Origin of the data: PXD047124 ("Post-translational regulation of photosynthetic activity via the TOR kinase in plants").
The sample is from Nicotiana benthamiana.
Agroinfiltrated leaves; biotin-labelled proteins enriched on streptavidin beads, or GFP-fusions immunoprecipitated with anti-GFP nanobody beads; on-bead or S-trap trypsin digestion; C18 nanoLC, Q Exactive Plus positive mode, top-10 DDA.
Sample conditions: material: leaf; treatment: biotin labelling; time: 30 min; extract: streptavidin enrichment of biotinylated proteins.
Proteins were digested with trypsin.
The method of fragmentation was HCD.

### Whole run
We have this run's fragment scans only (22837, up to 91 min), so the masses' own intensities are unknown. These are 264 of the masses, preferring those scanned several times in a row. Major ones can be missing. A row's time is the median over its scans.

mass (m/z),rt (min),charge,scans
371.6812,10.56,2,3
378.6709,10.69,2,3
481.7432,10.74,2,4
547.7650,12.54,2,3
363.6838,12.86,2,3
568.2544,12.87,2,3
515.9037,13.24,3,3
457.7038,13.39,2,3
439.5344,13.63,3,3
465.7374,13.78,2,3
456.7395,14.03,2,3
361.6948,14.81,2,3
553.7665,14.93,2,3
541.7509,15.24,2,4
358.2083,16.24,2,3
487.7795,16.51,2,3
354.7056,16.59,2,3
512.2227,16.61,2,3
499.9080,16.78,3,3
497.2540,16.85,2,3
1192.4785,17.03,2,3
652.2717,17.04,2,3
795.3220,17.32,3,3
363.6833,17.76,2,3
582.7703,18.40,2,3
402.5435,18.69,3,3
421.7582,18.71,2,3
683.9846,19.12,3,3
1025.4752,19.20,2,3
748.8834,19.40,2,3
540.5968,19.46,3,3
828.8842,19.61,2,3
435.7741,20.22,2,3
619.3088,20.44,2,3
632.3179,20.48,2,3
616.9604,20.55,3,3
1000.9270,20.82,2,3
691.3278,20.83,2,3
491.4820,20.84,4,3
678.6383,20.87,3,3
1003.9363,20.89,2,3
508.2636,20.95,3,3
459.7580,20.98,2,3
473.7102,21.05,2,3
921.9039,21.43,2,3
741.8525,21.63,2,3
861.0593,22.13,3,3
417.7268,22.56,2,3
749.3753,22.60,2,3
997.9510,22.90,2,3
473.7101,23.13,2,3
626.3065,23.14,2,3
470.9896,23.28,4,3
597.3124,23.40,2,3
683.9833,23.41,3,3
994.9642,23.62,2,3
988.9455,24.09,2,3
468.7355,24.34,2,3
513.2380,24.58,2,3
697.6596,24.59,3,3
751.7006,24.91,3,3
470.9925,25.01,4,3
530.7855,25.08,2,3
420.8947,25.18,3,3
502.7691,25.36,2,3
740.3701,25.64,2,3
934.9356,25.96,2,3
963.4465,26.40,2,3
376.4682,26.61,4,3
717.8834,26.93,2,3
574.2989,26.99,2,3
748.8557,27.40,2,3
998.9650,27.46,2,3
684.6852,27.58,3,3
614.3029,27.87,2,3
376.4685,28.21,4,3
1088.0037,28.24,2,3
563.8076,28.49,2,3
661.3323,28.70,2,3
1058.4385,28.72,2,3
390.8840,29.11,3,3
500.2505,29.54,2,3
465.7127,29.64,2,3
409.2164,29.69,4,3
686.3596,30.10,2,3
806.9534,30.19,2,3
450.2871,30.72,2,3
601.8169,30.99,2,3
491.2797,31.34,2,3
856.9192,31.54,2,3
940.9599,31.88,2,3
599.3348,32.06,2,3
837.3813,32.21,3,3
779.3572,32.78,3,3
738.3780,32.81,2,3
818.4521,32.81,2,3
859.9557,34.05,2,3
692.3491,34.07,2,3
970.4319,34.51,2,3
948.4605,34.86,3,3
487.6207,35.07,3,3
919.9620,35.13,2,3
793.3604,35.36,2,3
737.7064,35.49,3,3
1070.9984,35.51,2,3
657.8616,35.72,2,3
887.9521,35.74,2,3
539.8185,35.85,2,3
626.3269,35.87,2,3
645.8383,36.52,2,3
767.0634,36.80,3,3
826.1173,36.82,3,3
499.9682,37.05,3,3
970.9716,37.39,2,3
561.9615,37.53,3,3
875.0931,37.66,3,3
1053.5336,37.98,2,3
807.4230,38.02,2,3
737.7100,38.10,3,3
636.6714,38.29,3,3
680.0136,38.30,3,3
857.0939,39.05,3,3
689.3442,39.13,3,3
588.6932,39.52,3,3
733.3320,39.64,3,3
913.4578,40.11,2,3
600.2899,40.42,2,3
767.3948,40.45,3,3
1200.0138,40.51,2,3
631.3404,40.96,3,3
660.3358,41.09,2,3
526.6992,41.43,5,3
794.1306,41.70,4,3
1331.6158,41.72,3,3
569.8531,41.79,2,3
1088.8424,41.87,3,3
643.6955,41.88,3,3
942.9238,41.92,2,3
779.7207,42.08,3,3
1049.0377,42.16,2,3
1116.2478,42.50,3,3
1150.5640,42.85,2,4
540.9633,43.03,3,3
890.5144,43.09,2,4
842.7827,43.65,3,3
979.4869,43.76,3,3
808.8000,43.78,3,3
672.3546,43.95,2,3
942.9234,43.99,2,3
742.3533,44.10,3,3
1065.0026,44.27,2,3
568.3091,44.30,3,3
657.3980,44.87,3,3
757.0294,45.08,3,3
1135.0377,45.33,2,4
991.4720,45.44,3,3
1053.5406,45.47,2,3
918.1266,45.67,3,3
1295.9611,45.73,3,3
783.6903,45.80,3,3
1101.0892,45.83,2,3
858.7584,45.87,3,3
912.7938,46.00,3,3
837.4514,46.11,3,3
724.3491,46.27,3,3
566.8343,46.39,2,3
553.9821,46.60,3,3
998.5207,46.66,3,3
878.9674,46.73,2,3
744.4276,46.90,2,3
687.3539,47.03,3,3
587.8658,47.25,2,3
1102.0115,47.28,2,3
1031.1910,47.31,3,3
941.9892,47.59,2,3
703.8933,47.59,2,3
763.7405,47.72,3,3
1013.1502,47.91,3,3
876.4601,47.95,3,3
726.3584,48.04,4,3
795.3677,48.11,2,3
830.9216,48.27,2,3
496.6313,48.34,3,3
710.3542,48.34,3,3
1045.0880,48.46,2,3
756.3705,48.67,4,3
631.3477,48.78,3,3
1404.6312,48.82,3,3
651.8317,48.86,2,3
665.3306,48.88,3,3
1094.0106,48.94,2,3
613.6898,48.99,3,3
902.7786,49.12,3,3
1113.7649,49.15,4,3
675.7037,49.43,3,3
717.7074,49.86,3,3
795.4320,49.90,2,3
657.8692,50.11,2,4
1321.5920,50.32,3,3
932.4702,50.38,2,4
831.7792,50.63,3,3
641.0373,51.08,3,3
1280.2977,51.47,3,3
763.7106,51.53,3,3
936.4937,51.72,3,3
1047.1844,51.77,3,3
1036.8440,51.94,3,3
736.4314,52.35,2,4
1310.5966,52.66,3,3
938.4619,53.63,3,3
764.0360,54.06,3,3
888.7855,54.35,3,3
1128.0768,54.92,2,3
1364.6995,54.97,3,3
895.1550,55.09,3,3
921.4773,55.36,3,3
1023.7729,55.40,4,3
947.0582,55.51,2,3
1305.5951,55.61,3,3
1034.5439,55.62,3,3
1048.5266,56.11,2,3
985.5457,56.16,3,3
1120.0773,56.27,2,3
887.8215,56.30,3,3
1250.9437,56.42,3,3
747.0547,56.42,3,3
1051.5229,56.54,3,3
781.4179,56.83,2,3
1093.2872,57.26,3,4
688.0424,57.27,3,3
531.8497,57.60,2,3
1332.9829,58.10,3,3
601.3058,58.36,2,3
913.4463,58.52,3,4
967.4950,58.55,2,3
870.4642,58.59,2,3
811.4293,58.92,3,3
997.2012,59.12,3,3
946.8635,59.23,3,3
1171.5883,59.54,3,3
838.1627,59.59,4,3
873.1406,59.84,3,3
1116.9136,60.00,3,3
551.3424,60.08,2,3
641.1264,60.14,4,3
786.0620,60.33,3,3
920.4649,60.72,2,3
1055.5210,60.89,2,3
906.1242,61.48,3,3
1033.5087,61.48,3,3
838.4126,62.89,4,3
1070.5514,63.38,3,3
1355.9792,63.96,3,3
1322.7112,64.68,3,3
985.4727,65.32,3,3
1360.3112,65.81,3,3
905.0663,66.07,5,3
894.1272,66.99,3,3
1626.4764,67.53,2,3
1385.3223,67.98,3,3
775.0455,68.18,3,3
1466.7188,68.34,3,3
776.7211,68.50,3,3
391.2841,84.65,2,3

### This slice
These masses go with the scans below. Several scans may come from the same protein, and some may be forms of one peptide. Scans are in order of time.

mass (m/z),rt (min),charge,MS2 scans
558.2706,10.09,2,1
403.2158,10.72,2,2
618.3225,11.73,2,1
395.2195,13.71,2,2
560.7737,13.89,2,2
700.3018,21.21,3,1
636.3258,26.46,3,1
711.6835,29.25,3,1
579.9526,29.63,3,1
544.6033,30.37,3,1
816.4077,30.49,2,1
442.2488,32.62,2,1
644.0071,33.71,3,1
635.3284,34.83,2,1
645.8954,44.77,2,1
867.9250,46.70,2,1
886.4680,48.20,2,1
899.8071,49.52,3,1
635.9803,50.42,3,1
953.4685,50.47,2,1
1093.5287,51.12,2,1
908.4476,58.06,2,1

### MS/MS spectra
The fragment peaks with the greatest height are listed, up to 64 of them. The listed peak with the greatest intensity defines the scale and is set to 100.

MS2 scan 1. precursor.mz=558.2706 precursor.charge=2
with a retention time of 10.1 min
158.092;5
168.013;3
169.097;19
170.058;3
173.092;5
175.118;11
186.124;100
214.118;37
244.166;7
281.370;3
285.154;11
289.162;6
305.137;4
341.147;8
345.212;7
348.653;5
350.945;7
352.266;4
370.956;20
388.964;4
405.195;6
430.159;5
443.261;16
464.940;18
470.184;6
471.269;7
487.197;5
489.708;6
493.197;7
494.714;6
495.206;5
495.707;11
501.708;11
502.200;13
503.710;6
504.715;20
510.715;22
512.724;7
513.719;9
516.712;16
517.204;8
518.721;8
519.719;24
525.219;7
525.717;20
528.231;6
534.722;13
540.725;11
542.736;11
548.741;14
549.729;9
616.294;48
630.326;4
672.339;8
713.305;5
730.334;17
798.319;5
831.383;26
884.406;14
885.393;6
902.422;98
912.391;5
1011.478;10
Ions assigned:
405.195,y_3
616.294,y_5
730.334,y_6
831.383,y_7
902.422,y_8
214.118,b_2
285.154,b_3
713.305,y_6-NH3
884.406,y_8-H2O
885.393,y_8-NH3
186.124,a_2
173.092,int(AT)
341.147,int(PNE)
470.184,int(PNEE)
Peptide call: NVATNPNEEK [99%]
Source protein: Stress response protein NST1 (LOC104245268, A0A1U7Y4W4, Nicotiana sylvestris)

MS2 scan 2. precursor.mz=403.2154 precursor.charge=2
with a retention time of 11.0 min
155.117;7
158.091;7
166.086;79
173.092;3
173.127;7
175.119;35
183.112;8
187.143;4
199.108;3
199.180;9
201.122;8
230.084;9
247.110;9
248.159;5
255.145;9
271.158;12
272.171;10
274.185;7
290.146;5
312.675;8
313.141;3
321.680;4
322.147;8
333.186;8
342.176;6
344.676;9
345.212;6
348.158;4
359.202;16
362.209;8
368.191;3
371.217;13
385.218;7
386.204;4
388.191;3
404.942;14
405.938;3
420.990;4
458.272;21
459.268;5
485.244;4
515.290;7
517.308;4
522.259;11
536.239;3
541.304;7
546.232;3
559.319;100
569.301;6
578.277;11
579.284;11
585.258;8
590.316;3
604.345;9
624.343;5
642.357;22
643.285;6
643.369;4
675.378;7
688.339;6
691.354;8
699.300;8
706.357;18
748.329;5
Ions assigned:
175.119,y_1
272.171,y_2
359.202,y_3
458.272,y_4
559.319,y_5
706.357,y_6
247.110,b_2
348.158,b_3
158.091,y_1-NH3
255.145,y_2-NH3
342.176,y_3-NH3
541.304,y_5-H2O
271.158,y_5-H2O(2+)
642.357,y_6-CH4SO
688.339,y_6-H2O
344.676,y_6-H2O(2+)
183.112,b_2-CH4SO
371.217,precursor-CH4SO(2+)
173.127,int(TV-CO)
201.122,int(TV)
Peptide call: VM(ox)TVSPR [99%]
Source protein: a variant or close relative of Starch synthase, chloroplastic/amyloplastic (LOC104222724, A0A1U7VWZ3, Nicotiana sylvestris)

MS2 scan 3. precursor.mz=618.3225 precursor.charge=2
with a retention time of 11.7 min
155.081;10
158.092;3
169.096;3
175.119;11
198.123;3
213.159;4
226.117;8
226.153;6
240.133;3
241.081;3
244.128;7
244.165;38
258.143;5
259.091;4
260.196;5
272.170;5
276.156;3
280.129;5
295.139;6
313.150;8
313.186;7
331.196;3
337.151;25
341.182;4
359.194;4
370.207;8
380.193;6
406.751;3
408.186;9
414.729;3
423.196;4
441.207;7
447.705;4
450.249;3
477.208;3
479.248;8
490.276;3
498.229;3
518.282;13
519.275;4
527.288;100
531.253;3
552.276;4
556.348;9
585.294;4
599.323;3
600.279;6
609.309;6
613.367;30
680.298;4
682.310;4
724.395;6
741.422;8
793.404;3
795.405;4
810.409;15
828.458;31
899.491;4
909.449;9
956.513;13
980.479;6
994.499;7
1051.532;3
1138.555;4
Ions assigned:
244.165,y_2
556.348,y_5
613.367,y_6
741.422,y_7
828.458,y_8
414.729,y_8(2+)
899.491,y_9
450.249,y_9(2+)
956.513,y_10
527.288,y_11(2+)
280.129,b_3
337.151,b_4
408.186,b_5
680.298,b_8
226.153,y_2-H2O
724.395,y_7-NH3
518.282,y_11-H2O(2+)
477.208,b_6-H2O
155.081,a_2
380.193,a_5
609.309,precursor-H2O(2+)
169.096,int(AP)
226.117,int(APG)
313.150,int(PGAS)
313.186,int(PSK)
370.207,int(GPSK)
441.207,int(PGASQ)
498.229,int(PGASQG)
Peptide call: (pyro)-QAPGASQGPSKPK [99%]
Source protein: T-complex protein 1 subunit gamma (LOC104234928, A0A1U7X444, Nicotiana sylvestris)
Likely also present: VSAANSRPPNPQ [z=2] - y_2 244.128, b_3 258.143, y_5 552.276, y_7 795.405, y_8 909.449, b_10 994.499, y_10 1051.532, y_11 1138.555

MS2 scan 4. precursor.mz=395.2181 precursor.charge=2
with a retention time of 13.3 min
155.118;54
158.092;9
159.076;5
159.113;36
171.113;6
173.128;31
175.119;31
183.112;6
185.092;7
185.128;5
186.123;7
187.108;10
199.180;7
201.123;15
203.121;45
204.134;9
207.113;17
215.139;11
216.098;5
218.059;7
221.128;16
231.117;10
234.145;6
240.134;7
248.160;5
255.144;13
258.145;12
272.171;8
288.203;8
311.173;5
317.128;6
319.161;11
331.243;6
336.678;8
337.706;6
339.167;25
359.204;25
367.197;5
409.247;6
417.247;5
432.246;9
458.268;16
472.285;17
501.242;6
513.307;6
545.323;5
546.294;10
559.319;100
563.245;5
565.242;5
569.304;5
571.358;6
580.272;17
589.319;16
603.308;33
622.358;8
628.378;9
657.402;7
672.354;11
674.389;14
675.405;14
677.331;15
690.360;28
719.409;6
Relative to scan 2, this peptide measures about 15.99 Da lighter. The peaks in common include that scan's y_1, y_2, y_3, y_4 and y_5. Shifted by that mass: that scan's b_2 to 231.117, y_6 to 690.360.
Ions assigned:
175.119,y_1
272.171,y_2
359.204,y_3
458.268,y_4
559.319,y_5
690.360,y_6
231.117,b_2
158.092,y_1-NH3
255.144,y_2-NH3
221.128,y_4-NH3(2+)
672.354,y_6-H2O
336.678,y_6-H2O(2+)
203.121,a_2
Peptide call: VMTVSPR [99%]
Source protein: a variant or close relative of Starch synthase, chloroplastic/amyloplastic (LOC104222724, A0A1U7VWZ3, Nicotiana sylvestris)

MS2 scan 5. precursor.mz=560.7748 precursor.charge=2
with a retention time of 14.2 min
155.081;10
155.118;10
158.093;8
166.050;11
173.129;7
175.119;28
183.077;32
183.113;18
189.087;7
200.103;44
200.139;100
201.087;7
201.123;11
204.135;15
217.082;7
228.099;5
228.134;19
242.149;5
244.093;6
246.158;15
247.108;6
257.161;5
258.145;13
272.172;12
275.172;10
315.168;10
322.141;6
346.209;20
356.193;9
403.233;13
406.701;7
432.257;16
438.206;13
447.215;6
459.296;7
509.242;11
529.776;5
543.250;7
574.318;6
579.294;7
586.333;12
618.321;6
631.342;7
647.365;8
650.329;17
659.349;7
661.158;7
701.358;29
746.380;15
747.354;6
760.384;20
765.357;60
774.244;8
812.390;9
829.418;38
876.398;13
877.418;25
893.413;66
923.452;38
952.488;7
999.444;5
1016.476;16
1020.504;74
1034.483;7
Ions assigned:
175.119,y_1
246.158,y_2
432.257,y_4
579.294,y_5
650.329,y_6
765.357,y_7
893.413,y_8
447.215,y_8(2+)
228.134,b_2
356.193,b_3
158.093,y_1-NH3
586.333,y_6-CH4SO
701.358,y_7-CH4SO
747.354,y_7-H2O
829.418,y_8-CH4SO
876.398,y_8-NH3
438.206,y_8-H2O(2+)
200.139,a_2
258.145,int(SVA)
Peptide call: NLQDAM(ox)SVAR [99%]
Source protein: T-complex protein 1 subunit gamma (LOC104234928, A0A1U7X444, Nicotiana sylvestris)

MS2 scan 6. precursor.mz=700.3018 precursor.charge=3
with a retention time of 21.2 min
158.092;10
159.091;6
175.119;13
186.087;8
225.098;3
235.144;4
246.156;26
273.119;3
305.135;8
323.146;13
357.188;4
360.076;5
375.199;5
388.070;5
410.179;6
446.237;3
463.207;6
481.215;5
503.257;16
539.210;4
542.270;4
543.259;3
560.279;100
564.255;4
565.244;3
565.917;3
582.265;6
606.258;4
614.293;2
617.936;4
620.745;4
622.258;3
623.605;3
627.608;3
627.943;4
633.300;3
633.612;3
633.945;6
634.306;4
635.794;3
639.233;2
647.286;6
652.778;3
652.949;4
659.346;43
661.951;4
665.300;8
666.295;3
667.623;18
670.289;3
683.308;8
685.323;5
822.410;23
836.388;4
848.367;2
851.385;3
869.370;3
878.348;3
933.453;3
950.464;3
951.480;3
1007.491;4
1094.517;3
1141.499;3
Ions assigned: -
Peptide call: no confident match

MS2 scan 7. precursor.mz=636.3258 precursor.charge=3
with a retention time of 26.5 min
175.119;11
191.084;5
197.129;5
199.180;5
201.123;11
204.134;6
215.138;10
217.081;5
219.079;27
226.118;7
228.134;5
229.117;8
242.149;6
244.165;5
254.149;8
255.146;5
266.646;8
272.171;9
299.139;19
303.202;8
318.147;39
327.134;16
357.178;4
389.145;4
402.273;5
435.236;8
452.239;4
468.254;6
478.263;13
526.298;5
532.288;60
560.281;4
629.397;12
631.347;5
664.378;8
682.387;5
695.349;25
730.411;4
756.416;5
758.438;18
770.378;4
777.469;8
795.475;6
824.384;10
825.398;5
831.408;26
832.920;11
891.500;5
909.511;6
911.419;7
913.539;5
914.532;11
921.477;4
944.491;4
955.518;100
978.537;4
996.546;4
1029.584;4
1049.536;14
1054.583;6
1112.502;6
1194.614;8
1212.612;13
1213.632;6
Ions assigned:
175.119,y_1
272.171,y_2
435.236,y_3
532.288,y_4
266.646,y_4(2+)
695.349,y_5
824.384,y_6
911.419,y_7
1112.502,y_10
832.920,y_15(2+)
682.387,b_6
795.475,b_7
909.511,b_9
996.546,b_10
1212.612,b_12
255.146,y_2-NH3
468.254,b_4-H2O
664.378,b_6-H2O
777.469,b_7-H2O
891.500,b_9-H2O
978.537,b_10-H2O
1194.614,b_12-H2O
215.138,a_2
228.134,int(LGG)
Peptide call: ELSRPVLGGSSEYPYPR [99%]
Source protein: Lipoxygenase (9-lox, R4S2V6, Nicotiana benthamiana)
Likely also present: M(ox)AVPQVEDIVR [z=2] - b_2 219.079, b_3 318.147, y_6 730.411, y_8 955.518, y_9 1054.583

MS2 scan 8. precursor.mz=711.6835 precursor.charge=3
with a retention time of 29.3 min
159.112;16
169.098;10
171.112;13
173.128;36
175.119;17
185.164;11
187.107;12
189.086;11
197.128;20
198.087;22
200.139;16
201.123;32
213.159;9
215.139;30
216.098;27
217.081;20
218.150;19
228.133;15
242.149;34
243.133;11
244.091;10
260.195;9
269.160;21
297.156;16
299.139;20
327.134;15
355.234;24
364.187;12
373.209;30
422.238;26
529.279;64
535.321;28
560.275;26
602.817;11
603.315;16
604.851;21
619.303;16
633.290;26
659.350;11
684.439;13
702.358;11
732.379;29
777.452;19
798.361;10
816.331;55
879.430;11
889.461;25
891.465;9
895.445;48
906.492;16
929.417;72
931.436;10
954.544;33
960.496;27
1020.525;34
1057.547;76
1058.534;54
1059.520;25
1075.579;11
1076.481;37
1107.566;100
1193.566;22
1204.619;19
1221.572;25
Ions assigned:
260.195,y_2
889.461,y_8
960.496,y_9
1057.547,y_10
529.279,y_10(2+)
1204.619,y_11
602.817,y_11(2+)
659.350,y_12(2+)
816.331,b_7
929.417,b_8
1076.481,b_9
169.098,b_2-NH3
297.156,b_3-H2O
244.091,int(AGD)
603.315,y_11(2+) iso1
Peptide call: KGEEENEIFPAGDQSEILK [90%]
Source protein: Probable methyltransferase PMT26 (LOC104228862, A0A1U7WZR6, Nicotiana sylvestris)

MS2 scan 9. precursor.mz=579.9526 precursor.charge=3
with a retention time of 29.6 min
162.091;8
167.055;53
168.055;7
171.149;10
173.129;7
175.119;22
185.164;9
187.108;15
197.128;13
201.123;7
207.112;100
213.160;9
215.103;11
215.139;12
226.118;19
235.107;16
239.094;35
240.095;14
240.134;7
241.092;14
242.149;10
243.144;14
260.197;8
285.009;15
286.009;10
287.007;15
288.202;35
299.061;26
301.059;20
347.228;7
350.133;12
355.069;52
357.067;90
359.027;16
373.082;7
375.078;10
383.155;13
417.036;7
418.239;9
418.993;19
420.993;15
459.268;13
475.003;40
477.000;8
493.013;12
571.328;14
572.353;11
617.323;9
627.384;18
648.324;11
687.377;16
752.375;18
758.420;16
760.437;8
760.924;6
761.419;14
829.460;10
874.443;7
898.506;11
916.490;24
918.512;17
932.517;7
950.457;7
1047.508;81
Ions assigned:
175.119,y_1
288.202,y_2
617.323,y_5
950.457,y_8
1047.508,y_9
752.375,y_13(2+)
235.107,b_2
350.133,b_3
207.112,a_2
Peptide call: SFDVNKPGFEVDDIR [99%]
Source protein: protein-synthesizing GTPase (LOC104231338, A0A1U7X6U9, Nicotiana sylvestris)
Likely also present: AAVSAMPELLR [z=2] - b_3 242.149, y_5 627.384, y_6 758.420, y_7 829.460, y_8 916.490

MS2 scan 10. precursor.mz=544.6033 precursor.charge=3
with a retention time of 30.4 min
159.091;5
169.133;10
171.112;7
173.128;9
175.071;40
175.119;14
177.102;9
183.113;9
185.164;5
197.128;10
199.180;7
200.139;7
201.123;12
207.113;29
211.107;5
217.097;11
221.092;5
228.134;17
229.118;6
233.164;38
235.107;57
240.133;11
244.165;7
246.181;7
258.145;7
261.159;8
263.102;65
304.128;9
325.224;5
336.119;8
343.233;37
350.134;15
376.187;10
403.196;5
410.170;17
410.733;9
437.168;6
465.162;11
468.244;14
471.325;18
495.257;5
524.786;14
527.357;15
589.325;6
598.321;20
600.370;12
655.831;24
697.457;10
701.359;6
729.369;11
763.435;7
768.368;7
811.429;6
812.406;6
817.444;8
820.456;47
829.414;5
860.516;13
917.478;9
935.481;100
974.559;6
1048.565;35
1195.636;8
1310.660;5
Ions assigned:
246.181,y_2
343.233,y_3
471.325,y_4
600.370,y_5
763.435,y_6
820.456,y_7
410.733,y_7(2+)
935.481,y_8
468.244,y_8(2+)
1048.565,y_9
524.786,y_9(2+)
1195.636,y_10
598.321,y_10(2+)
1310.660,y_11
655.831,y_11(2+)
729.369,y_12(2+)
175.071,b_2
437.168,b_4
325.224,y_3-H2O
917.478,y_8-H2O
304.128,b_3-H2O
169.133,int(PV-CO)
197.128,int(PV)
201.123,int(ID-CO)
207.113,int(SF-CO)
217.097,int(SF-H2O)
221.092,int(GY)
229.118,int(ID)
233.164,int(FI-CO)
235.107,int(SF)
240.133,int(EK-H2O)
258.145,int(EK)
261.159,int(FI)
263.102,int(FD)
336.119,int(DGY)
350.134,int(SFD)
376.187,int(DFI)
410.170,int(FDF)
465.162,int(DGYE)
Peptide call: SSFDFIDGYEKPVK [99%]
Source protein: Starch synthase, chloroplastic/amyloplastic (LOC104222724, A0A1U7VWZ3, Nicotiana sylvestris)

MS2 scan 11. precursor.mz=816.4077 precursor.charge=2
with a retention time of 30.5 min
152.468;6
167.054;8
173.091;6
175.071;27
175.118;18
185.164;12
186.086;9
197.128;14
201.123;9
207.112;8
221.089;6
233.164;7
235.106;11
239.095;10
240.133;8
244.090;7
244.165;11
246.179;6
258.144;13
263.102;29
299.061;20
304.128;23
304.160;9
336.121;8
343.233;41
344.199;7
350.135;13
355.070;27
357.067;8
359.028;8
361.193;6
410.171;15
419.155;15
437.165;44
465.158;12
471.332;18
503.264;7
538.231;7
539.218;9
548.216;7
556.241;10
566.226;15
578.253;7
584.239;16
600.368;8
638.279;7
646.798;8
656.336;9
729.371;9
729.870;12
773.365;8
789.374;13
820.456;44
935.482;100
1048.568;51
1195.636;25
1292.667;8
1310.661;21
The same neutral mass as scan 10, in a different charge state and at about the same time. Recurring here: scan 10's y_4, y_5, y_7, y_8, y_9, y_10, y_11 and y_12(2+).
Ions assigned:
246.179,y_2
343.233,y_3
471.332,y_4
600.368,y_5
820.456,y_7
935.482,y_8
1048.568,y_9
1195.636,y_10
1310.661,y_11
729.371,y_12(2+)
175.071,b_2
437.165,b_4
584.239,b_5
1292.667,y_11-H2O
304.128,b_3-H2O
419.155,b_4-H2O
566.226,b_5-H2O
556.241,a_5
197.128,int(PV)
207.112,int(SF-CO)
235.106,int(SF)
240.133,int(EK-H2O)
258.144,int(EK)
263.102,int(FD)
336.121,int(DGY)
350.135,int(SFD)
410.171,int(FDF)
465.158,int(DGYE)
729.870,y_12(2+) iso1
Peptide call: SSFDFIDGYEKPVK [90%]
Source protein: Starch synthase, chloroplastic/amyloplastic (LOC104222724, A0A1U7VWZ3, Nicotiana sylvestris)

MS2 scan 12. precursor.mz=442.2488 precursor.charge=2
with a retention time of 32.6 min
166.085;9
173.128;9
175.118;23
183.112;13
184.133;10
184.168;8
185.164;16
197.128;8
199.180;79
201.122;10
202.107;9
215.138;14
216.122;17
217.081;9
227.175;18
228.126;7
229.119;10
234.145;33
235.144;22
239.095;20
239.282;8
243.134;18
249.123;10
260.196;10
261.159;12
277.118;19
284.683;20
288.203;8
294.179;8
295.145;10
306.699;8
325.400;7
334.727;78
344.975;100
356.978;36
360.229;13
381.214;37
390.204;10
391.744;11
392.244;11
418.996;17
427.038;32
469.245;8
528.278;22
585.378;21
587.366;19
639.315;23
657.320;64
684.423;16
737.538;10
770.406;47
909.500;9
Ions assigned:
234.145,y_2
381.214,y_3
528.278,y_4
657.320,y_5
770.406,y_6
227.175,b_2
639.315,y_5-H2O
199.180,a_2
390.204,int(LEF)
Peptide call: LLEFFSK [90%] or IIEFFSK [5%]
Source protein: a variant or close relative of UBP1-associated protein 2C-like (LOC104242481, A0A1U7Y1K6, Nicotiana sylvestris)

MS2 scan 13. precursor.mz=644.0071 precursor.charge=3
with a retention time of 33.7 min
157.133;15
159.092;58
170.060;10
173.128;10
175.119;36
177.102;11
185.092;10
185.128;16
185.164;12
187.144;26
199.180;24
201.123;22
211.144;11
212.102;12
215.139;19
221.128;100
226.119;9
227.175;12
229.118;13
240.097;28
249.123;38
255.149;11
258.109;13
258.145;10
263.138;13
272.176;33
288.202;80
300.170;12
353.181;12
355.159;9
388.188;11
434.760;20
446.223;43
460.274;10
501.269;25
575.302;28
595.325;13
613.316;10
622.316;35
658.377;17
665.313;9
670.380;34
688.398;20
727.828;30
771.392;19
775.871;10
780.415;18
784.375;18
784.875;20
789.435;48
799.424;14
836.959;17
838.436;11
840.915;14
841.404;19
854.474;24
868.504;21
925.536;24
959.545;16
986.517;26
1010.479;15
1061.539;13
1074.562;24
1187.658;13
Ions assigned:
460.274,y_4
575.302,y_5
688.398,y_6
789.435,y_7
959.545,y_9
1074.562,y_10
1187.658,y_11
658.377,y_12(2+)
780.415,y_14(2+)
836.959,y_15(2+)
258.109,b_2
670.380,y_6-H2O
771.392,y_14-H2O(2+)
240.097,b_2-H2O
353.181,b_3-H2O
838.436,b_7-H2O
1010.479,b_9-H2O
Peptide call: EQIEDKLDGLTIDEAIK [99%]
Source protein: Lipoxygenase (9-lox, R4S2V6, Nicotiana benthamiana)

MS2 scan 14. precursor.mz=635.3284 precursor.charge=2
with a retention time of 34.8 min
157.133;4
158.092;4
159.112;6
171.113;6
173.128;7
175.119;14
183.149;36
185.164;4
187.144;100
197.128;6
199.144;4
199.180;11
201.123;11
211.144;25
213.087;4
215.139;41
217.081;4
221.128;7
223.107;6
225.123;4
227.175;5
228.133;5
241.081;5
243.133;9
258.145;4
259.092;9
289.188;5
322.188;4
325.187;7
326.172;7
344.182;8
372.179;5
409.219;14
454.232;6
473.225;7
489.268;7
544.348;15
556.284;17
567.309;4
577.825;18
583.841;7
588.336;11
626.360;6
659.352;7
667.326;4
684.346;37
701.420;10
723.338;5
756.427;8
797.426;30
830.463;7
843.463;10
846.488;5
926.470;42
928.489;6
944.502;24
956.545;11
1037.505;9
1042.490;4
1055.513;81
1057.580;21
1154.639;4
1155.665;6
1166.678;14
Ions assigned:
175.119,y_1
322.188,y_2
409.219,y_3
556.284,y_4
684.346,y_5
797.426,y_6
926.470,y_7
1055.513,y_8
215.139,b_2
344.182,b_3
473.225,b_4
158.092,y_1-NH3
667.326,y_5-NH3
1037.505,y_8-H2O
197.128,b_2-H2O
326.172,b_3-H2O
187.144,a_2
225.123,int(LE-H2O)
241.081,int(EE-H2O)
243.133,int(LE)
259.092,int(EE)
372.179,int(LEE)
Peptide call: TLEEIQFSFR [99%]
Source protein: Sugar transporter ERD6-like 6 (LOC104212635, A0A1U7UW47, Nicotiana sylvestris)

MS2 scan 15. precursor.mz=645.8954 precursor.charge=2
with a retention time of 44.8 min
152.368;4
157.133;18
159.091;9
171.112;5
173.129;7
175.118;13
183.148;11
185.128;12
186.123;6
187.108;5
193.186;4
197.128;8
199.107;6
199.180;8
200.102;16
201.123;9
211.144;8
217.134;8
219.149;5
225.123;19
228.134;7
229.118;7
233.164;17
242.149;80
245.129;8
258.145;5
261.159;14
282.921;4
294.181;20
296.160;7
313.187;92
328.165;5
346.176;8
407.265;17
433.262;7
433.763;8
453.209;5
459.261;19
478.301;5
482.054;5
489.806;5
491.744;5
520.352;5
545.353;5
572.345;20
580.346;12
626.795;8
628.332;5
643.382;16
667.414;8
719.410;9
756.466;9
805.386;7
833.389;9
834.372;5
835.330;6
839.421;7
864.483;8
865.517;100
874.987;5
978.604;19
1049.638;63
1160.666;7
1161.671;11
Ions assigned:
294.181,y_2
407.265,y_3
520.352,y_4
667.414,y_5
865.517,y_7
433.262,y_7(2+)
978.604,y_8
489.806,y_8(2+)
1049.638,y_9
242.149,b_2
313.187,b_3
1160.666,y_10-NH3
580.346,y_10-H2O(2+)
225.123,b_2-NH3
296.160,b_3-NH3
157.133,int(AL-CO)
171.112,int(PT-CO)
183.148,int(LP-CO)
185.128,int(AL)
199.107,int(PT)
200.102,int(QA)
211.144,int(LP)
233.164,int(FI-CO)
261.159,int(FI)
328.165,int(PTF-H2O)
346.176,int(PTF)
459.261,int(LPTF)
572.345,int(PTFIL)
719.410,int(PTFILF)
433.763,y_7(2+) iso1
Peptide call: IQALPTFILFK [99%]
Source protein: Thioredoxin Y1, chloroplastic (LOC104219960, A0A1U7W442, Nicotiana sylvestris)

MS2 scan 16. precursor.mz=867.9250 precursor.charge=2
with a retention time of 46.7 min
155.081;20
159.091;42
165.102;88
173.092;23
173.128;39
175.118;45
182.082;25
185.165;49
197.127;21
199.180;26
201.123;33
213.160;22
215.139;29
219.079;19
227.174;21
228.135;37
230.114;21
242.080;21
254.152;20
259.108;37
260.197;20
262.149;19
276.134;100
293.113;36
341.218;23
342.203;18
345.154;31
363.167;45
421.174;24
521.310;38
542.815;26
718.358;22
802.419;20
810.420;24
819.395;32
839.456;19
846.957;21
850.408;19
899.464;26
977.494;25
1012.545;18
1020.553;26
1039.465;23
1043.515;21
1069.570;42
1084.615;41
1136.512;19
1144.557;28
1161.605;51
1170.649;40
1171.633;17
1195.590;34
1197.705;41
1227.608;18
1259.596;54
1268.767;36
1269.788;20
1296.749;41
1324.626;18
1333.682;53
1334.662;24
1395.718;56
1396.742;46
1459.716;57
Ions assigned:
260.197,y_2
521.310,y_4
1043.515,y_8
1144.557,y_9
1259.596,y_10
1459.716,y_12
276.134,b_2
363.167,b_3
1395.718,y_12-CH4SO
259.108,b_2-NH3
345.154,b_3-H2O
Peptide call: FQSIDTDM(ox)FLNFLK [99%]
Source protein: Leucine aminopeptidase (LOC107784886, A0A1S3ZAS4, Nicotiana tabacum)

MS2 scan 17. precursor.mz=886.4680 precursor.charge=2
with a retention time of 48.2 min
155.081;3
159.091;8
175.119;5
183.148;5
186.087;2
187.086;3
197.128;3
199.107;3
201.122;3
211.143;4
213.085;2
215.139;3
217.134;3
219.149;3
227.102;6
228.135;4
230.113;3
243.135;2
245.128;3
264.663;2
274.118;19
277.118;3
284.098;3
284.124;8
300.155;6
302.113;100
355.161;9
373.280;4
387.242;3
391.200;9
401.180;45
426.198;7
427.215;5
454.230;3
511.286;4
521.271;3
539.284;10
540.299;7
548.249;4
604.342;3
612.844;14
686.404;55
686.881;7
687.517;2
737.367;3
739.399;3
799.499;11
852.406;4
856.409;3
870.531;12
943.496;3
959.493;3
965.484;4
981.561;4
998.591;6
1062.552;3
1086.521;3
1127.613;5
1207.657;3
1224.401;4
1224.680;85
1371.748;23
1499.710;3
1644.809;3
Ions assigned:
373.280,y_3
686.404,y_6
870.531,y_8
998.591,y_9
1224.680,y_11
612.844,y_11(2+)
1371.748,y_12
302.113,b_2
401.180,b_3
548.249,b_4
1086.521,b_9
981.561,y_9-NH3
1207.657,y_11-NH3
274.118,a_2
183.148,int(LP-CO)
199.107,int(PT)
211.143,int(LP)
217.134,int(FP-CO)
227.102,int(PE)
245.128,int(FP)
355.161,int(PEQ)
426.198,int(PEQA)
427.215,int(LPTD)
539.284,int(PEQAL)
540.299,int(PTDLI)
159.091,imm. W
Peptide call: DWVFPEQALPTDLIK [99%]
Source protein: Lipoxygenase (9-lox, R4S2V6, Nicotiana benthamiana)

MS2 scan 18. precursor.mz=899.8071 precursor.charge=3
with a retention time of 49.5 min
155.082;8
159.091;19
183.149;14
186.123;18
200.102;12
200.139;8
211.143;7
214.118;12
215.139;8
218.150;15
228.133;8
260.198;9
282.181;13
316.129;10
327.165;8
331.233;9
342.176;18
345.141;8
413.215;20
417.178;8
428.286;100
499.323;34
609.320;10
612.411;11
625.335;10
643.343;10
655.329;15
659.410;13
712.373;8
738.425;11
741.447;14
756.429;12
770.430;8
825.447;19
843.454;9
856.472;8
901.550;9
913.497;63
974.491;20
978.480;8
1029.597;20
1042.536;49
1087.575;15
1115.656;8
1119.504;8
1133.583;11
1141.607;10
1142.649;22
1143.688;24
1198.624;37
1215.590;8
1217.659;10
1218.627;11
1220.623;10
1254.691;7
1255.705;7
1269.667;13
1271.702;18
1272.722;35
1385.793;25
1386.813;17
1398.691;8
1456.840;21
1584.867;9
Ions assigned:
218.150,y_2
331.233,y_3
428.286,y_4
499.323,y_5
612.411,y_6
741.447,y_7
856.472,y_8
913.497,y_9
1042.536,y_10
1141.607,y_11
1198.624,y_12
1269.667,y_13
1398.691,y_14
316.129,b_2
417.178,b_3
643.343,b_5
756.429,b_6
843.454,b_7
200.139,y_2-H2O
625.335,b_5-H2O
738.425,b_6-H2O
825.447,b_7-H2O
183.149,int(PL-CO)
200.102,int(GAA)
211.143,int(PL)
215.139,int(TL)
228.133,int(AGV)
282.181,int(IAP)
345.141,int(AGSE)
159.091,imm. W
Peptide call: WETLLLSLGAAGSEAGVEGDEIAPLAK [99%]
Source protein: Starch synthase, chloroplastic/amyloplastic (LOC104222724, A0A1U7VWZ3, Nicotiana sylvestris)
Likely also present: NVQALEIELQSQLALK [z=2] - b_2 214.118, y_2 260.198, b_3 342.176, b_4 413.215, y_6 659.410, y_9 1029.597

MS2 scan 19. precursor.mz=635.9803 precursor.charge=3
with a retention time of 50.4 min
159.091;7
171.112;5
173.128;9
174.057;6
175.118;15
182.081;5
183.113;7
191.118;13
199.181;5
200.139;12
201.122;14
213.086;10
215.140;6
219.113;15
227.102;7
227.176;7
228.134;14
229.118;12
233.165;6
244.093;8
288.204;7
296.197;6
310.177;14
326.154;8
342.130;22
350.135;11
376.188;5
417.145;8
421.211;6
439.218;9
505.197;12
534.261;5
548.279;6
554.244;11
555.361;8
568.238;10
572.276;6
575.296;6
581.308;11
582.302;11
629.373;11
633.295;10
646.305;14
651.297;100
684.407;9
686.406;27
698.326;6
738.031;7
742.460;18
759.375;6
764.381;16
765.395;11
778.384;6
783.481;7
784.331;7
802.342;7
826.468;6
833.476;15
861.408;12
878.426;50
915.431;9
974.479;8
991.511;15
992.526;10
Ions assigned:
310.177,y_2
439.218,y_3
554.244,y_4
651.297,y_5
326.154,y_5(2+)
764.381,y_6
878.426,y_7
991.511,y_8
219.113,b_2
568.238,b_5
802.342,b_7
915.431,b_8
421.211,y_3-H2O
633.295,y_5-H2O
861.408,y_7-NH3
974.479,y_8-NH3
784.331,b_7-H2O
191.118,a_2
173.128,int(SL-CO)
183.113,int(SL-H2O)
199.181,int(LL-CO)
200.139,int(LN-CO)
201.122,int(SL)
213.086,int(PD)
227.176,int(LL)
228.134,int(LN)
342.130,int(PDE)
350.135,int(FSD)
Peptide call: FAFSDFSLLNLPDEYK [50%] or FSFADFSLLNLPDEYK [45%]
Source protein: Starch synthase, chloroplastic/amyloplastic (LOC104222724, A0A1U7VWZ3, Nicotiana sylvestris), if the peptide is right

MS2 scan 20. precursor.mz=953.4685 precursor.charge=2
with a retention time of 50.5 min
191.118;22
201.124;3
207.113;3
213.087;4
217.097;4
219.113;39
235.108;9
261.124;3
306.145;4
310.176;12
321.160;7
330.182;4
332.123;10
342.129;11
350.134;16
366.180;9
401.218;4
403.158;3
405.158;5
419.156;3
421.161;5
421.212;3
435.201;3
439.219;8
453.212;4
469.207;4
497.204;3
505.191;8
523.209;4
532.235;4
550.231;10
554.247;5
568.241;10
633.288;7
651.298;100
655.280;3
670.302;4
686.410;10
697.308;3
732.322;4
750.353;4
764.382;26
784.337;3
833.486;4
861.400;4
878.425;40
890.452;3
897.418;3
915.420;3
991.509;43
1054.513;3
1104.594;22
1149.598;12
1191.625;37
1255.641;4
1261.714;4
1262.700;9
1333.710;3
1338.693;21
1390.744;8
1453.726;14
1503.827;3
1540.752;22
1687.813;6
Ions assigned:
310.176,y_2
439.219,y_3
554.247,y_4
651.298,y_5
764.382,y_6
878.425,y_7
991.509,y_8
1104.594,y_9
1191.625,y_10
1338.693,y_11
1453.726,y_12
1540.752,y_13
1687.813,y_14
219.113,b_2
366.180,b_3
453.212,b_4
568.241,b_5
915.420,b_8
1255.641,b_11
421.212,y_3-H2O
633.288,y_5-H2O
861.400,y_7-NH3
435.201,b_4-H2O
550.231,b_5-H2O
784.337,b_7-H2O
897.418,b_8-H2O
191.118,a_2
201.124,int(SL)
207.113,int(FS-CO)
213.087,int(PD)
217.097,int(FS-H2O)
235.108,int(FS)
306.145,int(AFS)
332.123,int(FSD-H2O)
342.129,int(PDE)
350.134,int(FSD)
497.204,int(FSDF)
505.191,int(PDEY)
Peptide call: FAFSDFSLLNLPDEYK [99%]
Source protein: Starch synthase, chloroplastic/amyloplastic (LOC104222724, A0A1U7VWZ3, Nicotiana sylvestris)

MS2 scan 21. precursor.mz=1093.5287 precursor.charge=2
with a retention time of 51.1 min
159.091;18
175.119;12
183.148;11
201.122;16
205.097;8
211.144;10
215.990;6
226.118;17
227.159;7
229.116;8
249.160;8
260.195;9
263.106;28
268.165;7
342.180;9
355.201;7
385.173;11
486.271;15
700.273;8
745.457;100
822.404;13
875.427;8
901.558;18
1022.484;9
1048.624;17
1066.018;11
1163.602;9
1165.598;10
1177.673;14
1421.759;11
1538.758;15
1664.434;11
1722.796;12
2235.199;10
Ions assigned:
260.195,y_2
745.457,y_7
901.558,y_9
1048.624,y_10
1177.673,y_11
1421.759,y_13
201.122,b_2
205.097,int(FG)
226.118,int(PGA)
263.106,int(FD)
486.271,int(PGAFI)
159.091,imm. W
Peptide call: VTFDWDDEEFGVPGAFIIK selected as M+1 [90%]
Source protein: Lipoxygenase (9-lox, R4S2V6, Nicotiana benthamiana)

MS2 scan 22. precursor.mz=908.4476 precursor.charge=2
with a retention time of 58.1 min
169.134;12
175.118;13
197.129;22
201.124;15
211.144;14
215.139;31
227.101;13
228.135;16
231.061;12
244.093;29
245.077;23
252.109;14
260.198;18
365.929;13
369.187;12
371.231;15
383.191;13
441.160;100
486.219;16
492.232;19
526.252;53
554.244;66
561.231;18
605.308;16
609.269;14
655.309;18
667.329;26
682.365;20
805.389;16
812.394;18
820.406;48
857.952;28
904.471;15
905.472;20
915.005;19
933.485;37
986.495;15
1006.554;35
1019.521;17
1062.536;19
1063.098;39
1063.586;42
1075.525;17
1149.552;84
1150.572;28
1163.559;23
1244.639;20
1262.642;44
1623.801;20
Ions assigned:
492.232,y_4
605.308,y_5
820.406,y_7
933.485,y_8
1062.536,y_9
1149.552,y_10
1262.642,y_11
441.160,b_4
554.244,b_5
667.329,b_6
1244.639,y_11-H2O
526.252,a_5
Peptide call: (pyro)-QVDDILSELSQLSEEK [99%]
Source protein: D-xylose-proton symporter-like 2 isoform X1 (LOC104226884, A0A1U7WSR5, Nicotiana sylvestris)

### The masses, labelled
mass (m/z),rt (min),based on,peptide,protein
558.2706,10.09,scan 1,NVATNPNEEK,Stress response protein NST1 (A0A1U7Y4W4)
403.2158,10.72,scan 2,VM(ox)TVSPR,"a variant or close relative of Starch synthase, chloroplastic/amyloplastic (A0A1U7VWZ3)"
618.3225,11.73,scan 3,(pyro)-QAPGASQGPSKPK,T-complex protein 1 subunit gamma (A0A1U7X444)
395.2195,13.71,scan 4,VMTVSPR,"a variant or close relative of Starch synthase, chloroplastic/amyloplastic (A0A1U7VWZ3)"
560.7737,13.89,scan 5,NLQDAM(ox)SVAR,T-complex protein 1 subunit gamma (A0A1U7X444)
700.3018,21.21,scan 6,unassigned,-
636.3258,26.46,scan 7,ELSRPVLGGSSEYPYPR,9-lox
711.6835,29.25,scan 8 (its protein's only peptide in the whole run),KGEEENEIFPAGDQSEILK,Probable methyltransferase PMT26 (A0A1U7WZR6) (rests on one peptide)
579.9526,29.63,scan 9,SFDVNKPGFEVDDIR,protein-synthesizing GTPase (A0A1U7X6U9)
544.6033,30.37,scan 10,SSFDFIDGYEKPVK,"Starch synthase, chloroplastic/amyloplastic (A0A1U7VWZ3)"
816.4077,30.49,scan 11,SSFDFIDGYEKPVK,"Starch synthase, chloroplastic/amyloplastic (A0A1U7VWZ3)"
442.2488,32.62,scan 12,LLEFFSK,a variant or close relative of UBP1-associated protein 2C-like (A0A1U7Y1K6)
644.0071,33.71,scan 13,EQIEDKLDGLTIDEAIK,9-lox
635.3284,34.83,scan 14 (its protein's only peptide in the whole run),TLEEIQFSFR,Sugar transporter ERD6-like 6 (A0A1U7UW47) (rests on one peptide)
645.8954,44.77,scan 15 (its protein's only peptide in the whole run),IQALPTFILFK,"Thioredoxin Y1, chloroplastic (A0A1U7W442) (rests on one peptide)"
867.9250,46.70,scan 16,FQSIDTDM(ox)FLNFLK,Leucine aminopeptidase (A0A1S3ZAS4)
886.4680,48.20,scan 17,DWVFPEQALPTDLIK,9-lox
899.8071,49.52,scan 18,WETLLLSLGAAGSEAGVEGDEIAPLAK,"Starch synthase, chloroplastic/amyloplastic (A0A1U7VWZ3)"
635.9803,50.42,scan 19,FAFSDFSLLNLPDEYK (uncertain),"Starch synthase, chloroplastic/amyloplastic (A0A1U7VWZ3), if the peptide is right"
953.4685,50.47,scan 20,FAFSDFSLLNLPDEYK,"Starch synthase, chloroplastic/amyloplastic (A0A1U7VWZ3)"
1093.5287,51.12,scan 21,VTFDWDDEEFGVPGAFIIK selected as M+1,9-lox
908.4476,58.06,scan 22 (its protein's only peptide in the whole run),(pyro)-QVDDILSELSQLSEEK,D-xylose-proton symporter-like 2 isoform X1 (A0A1U7WSR5) (rests on one peptide)

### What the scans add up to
- Scans 2, 4, 10, 11, 18 and 20: 4 peptides of Starch synthase, chloroplastic/amyloplastic (LOC104222724, A0A1U7VWZ3, Nicotiana sylvestris) or of its close relatives. Scan 19 may belong here too.
- Scans 3 and 5: 2 peptides of T-complex protein 1 subunit gamma (LOC104234928, A0A1U7X444, Nicotiana sylvestris). These scans cover residues 390-399 and 530-542 of its 557 residues.
- Scans 7, 13, 17 and 21: 4 peptides of Lipoxygenase (9-lox, R4S2V6, Nicotiana benthamiana). These scans cover residues 97-115, 215-231, 408-424 and 597-611 of its 862 residues.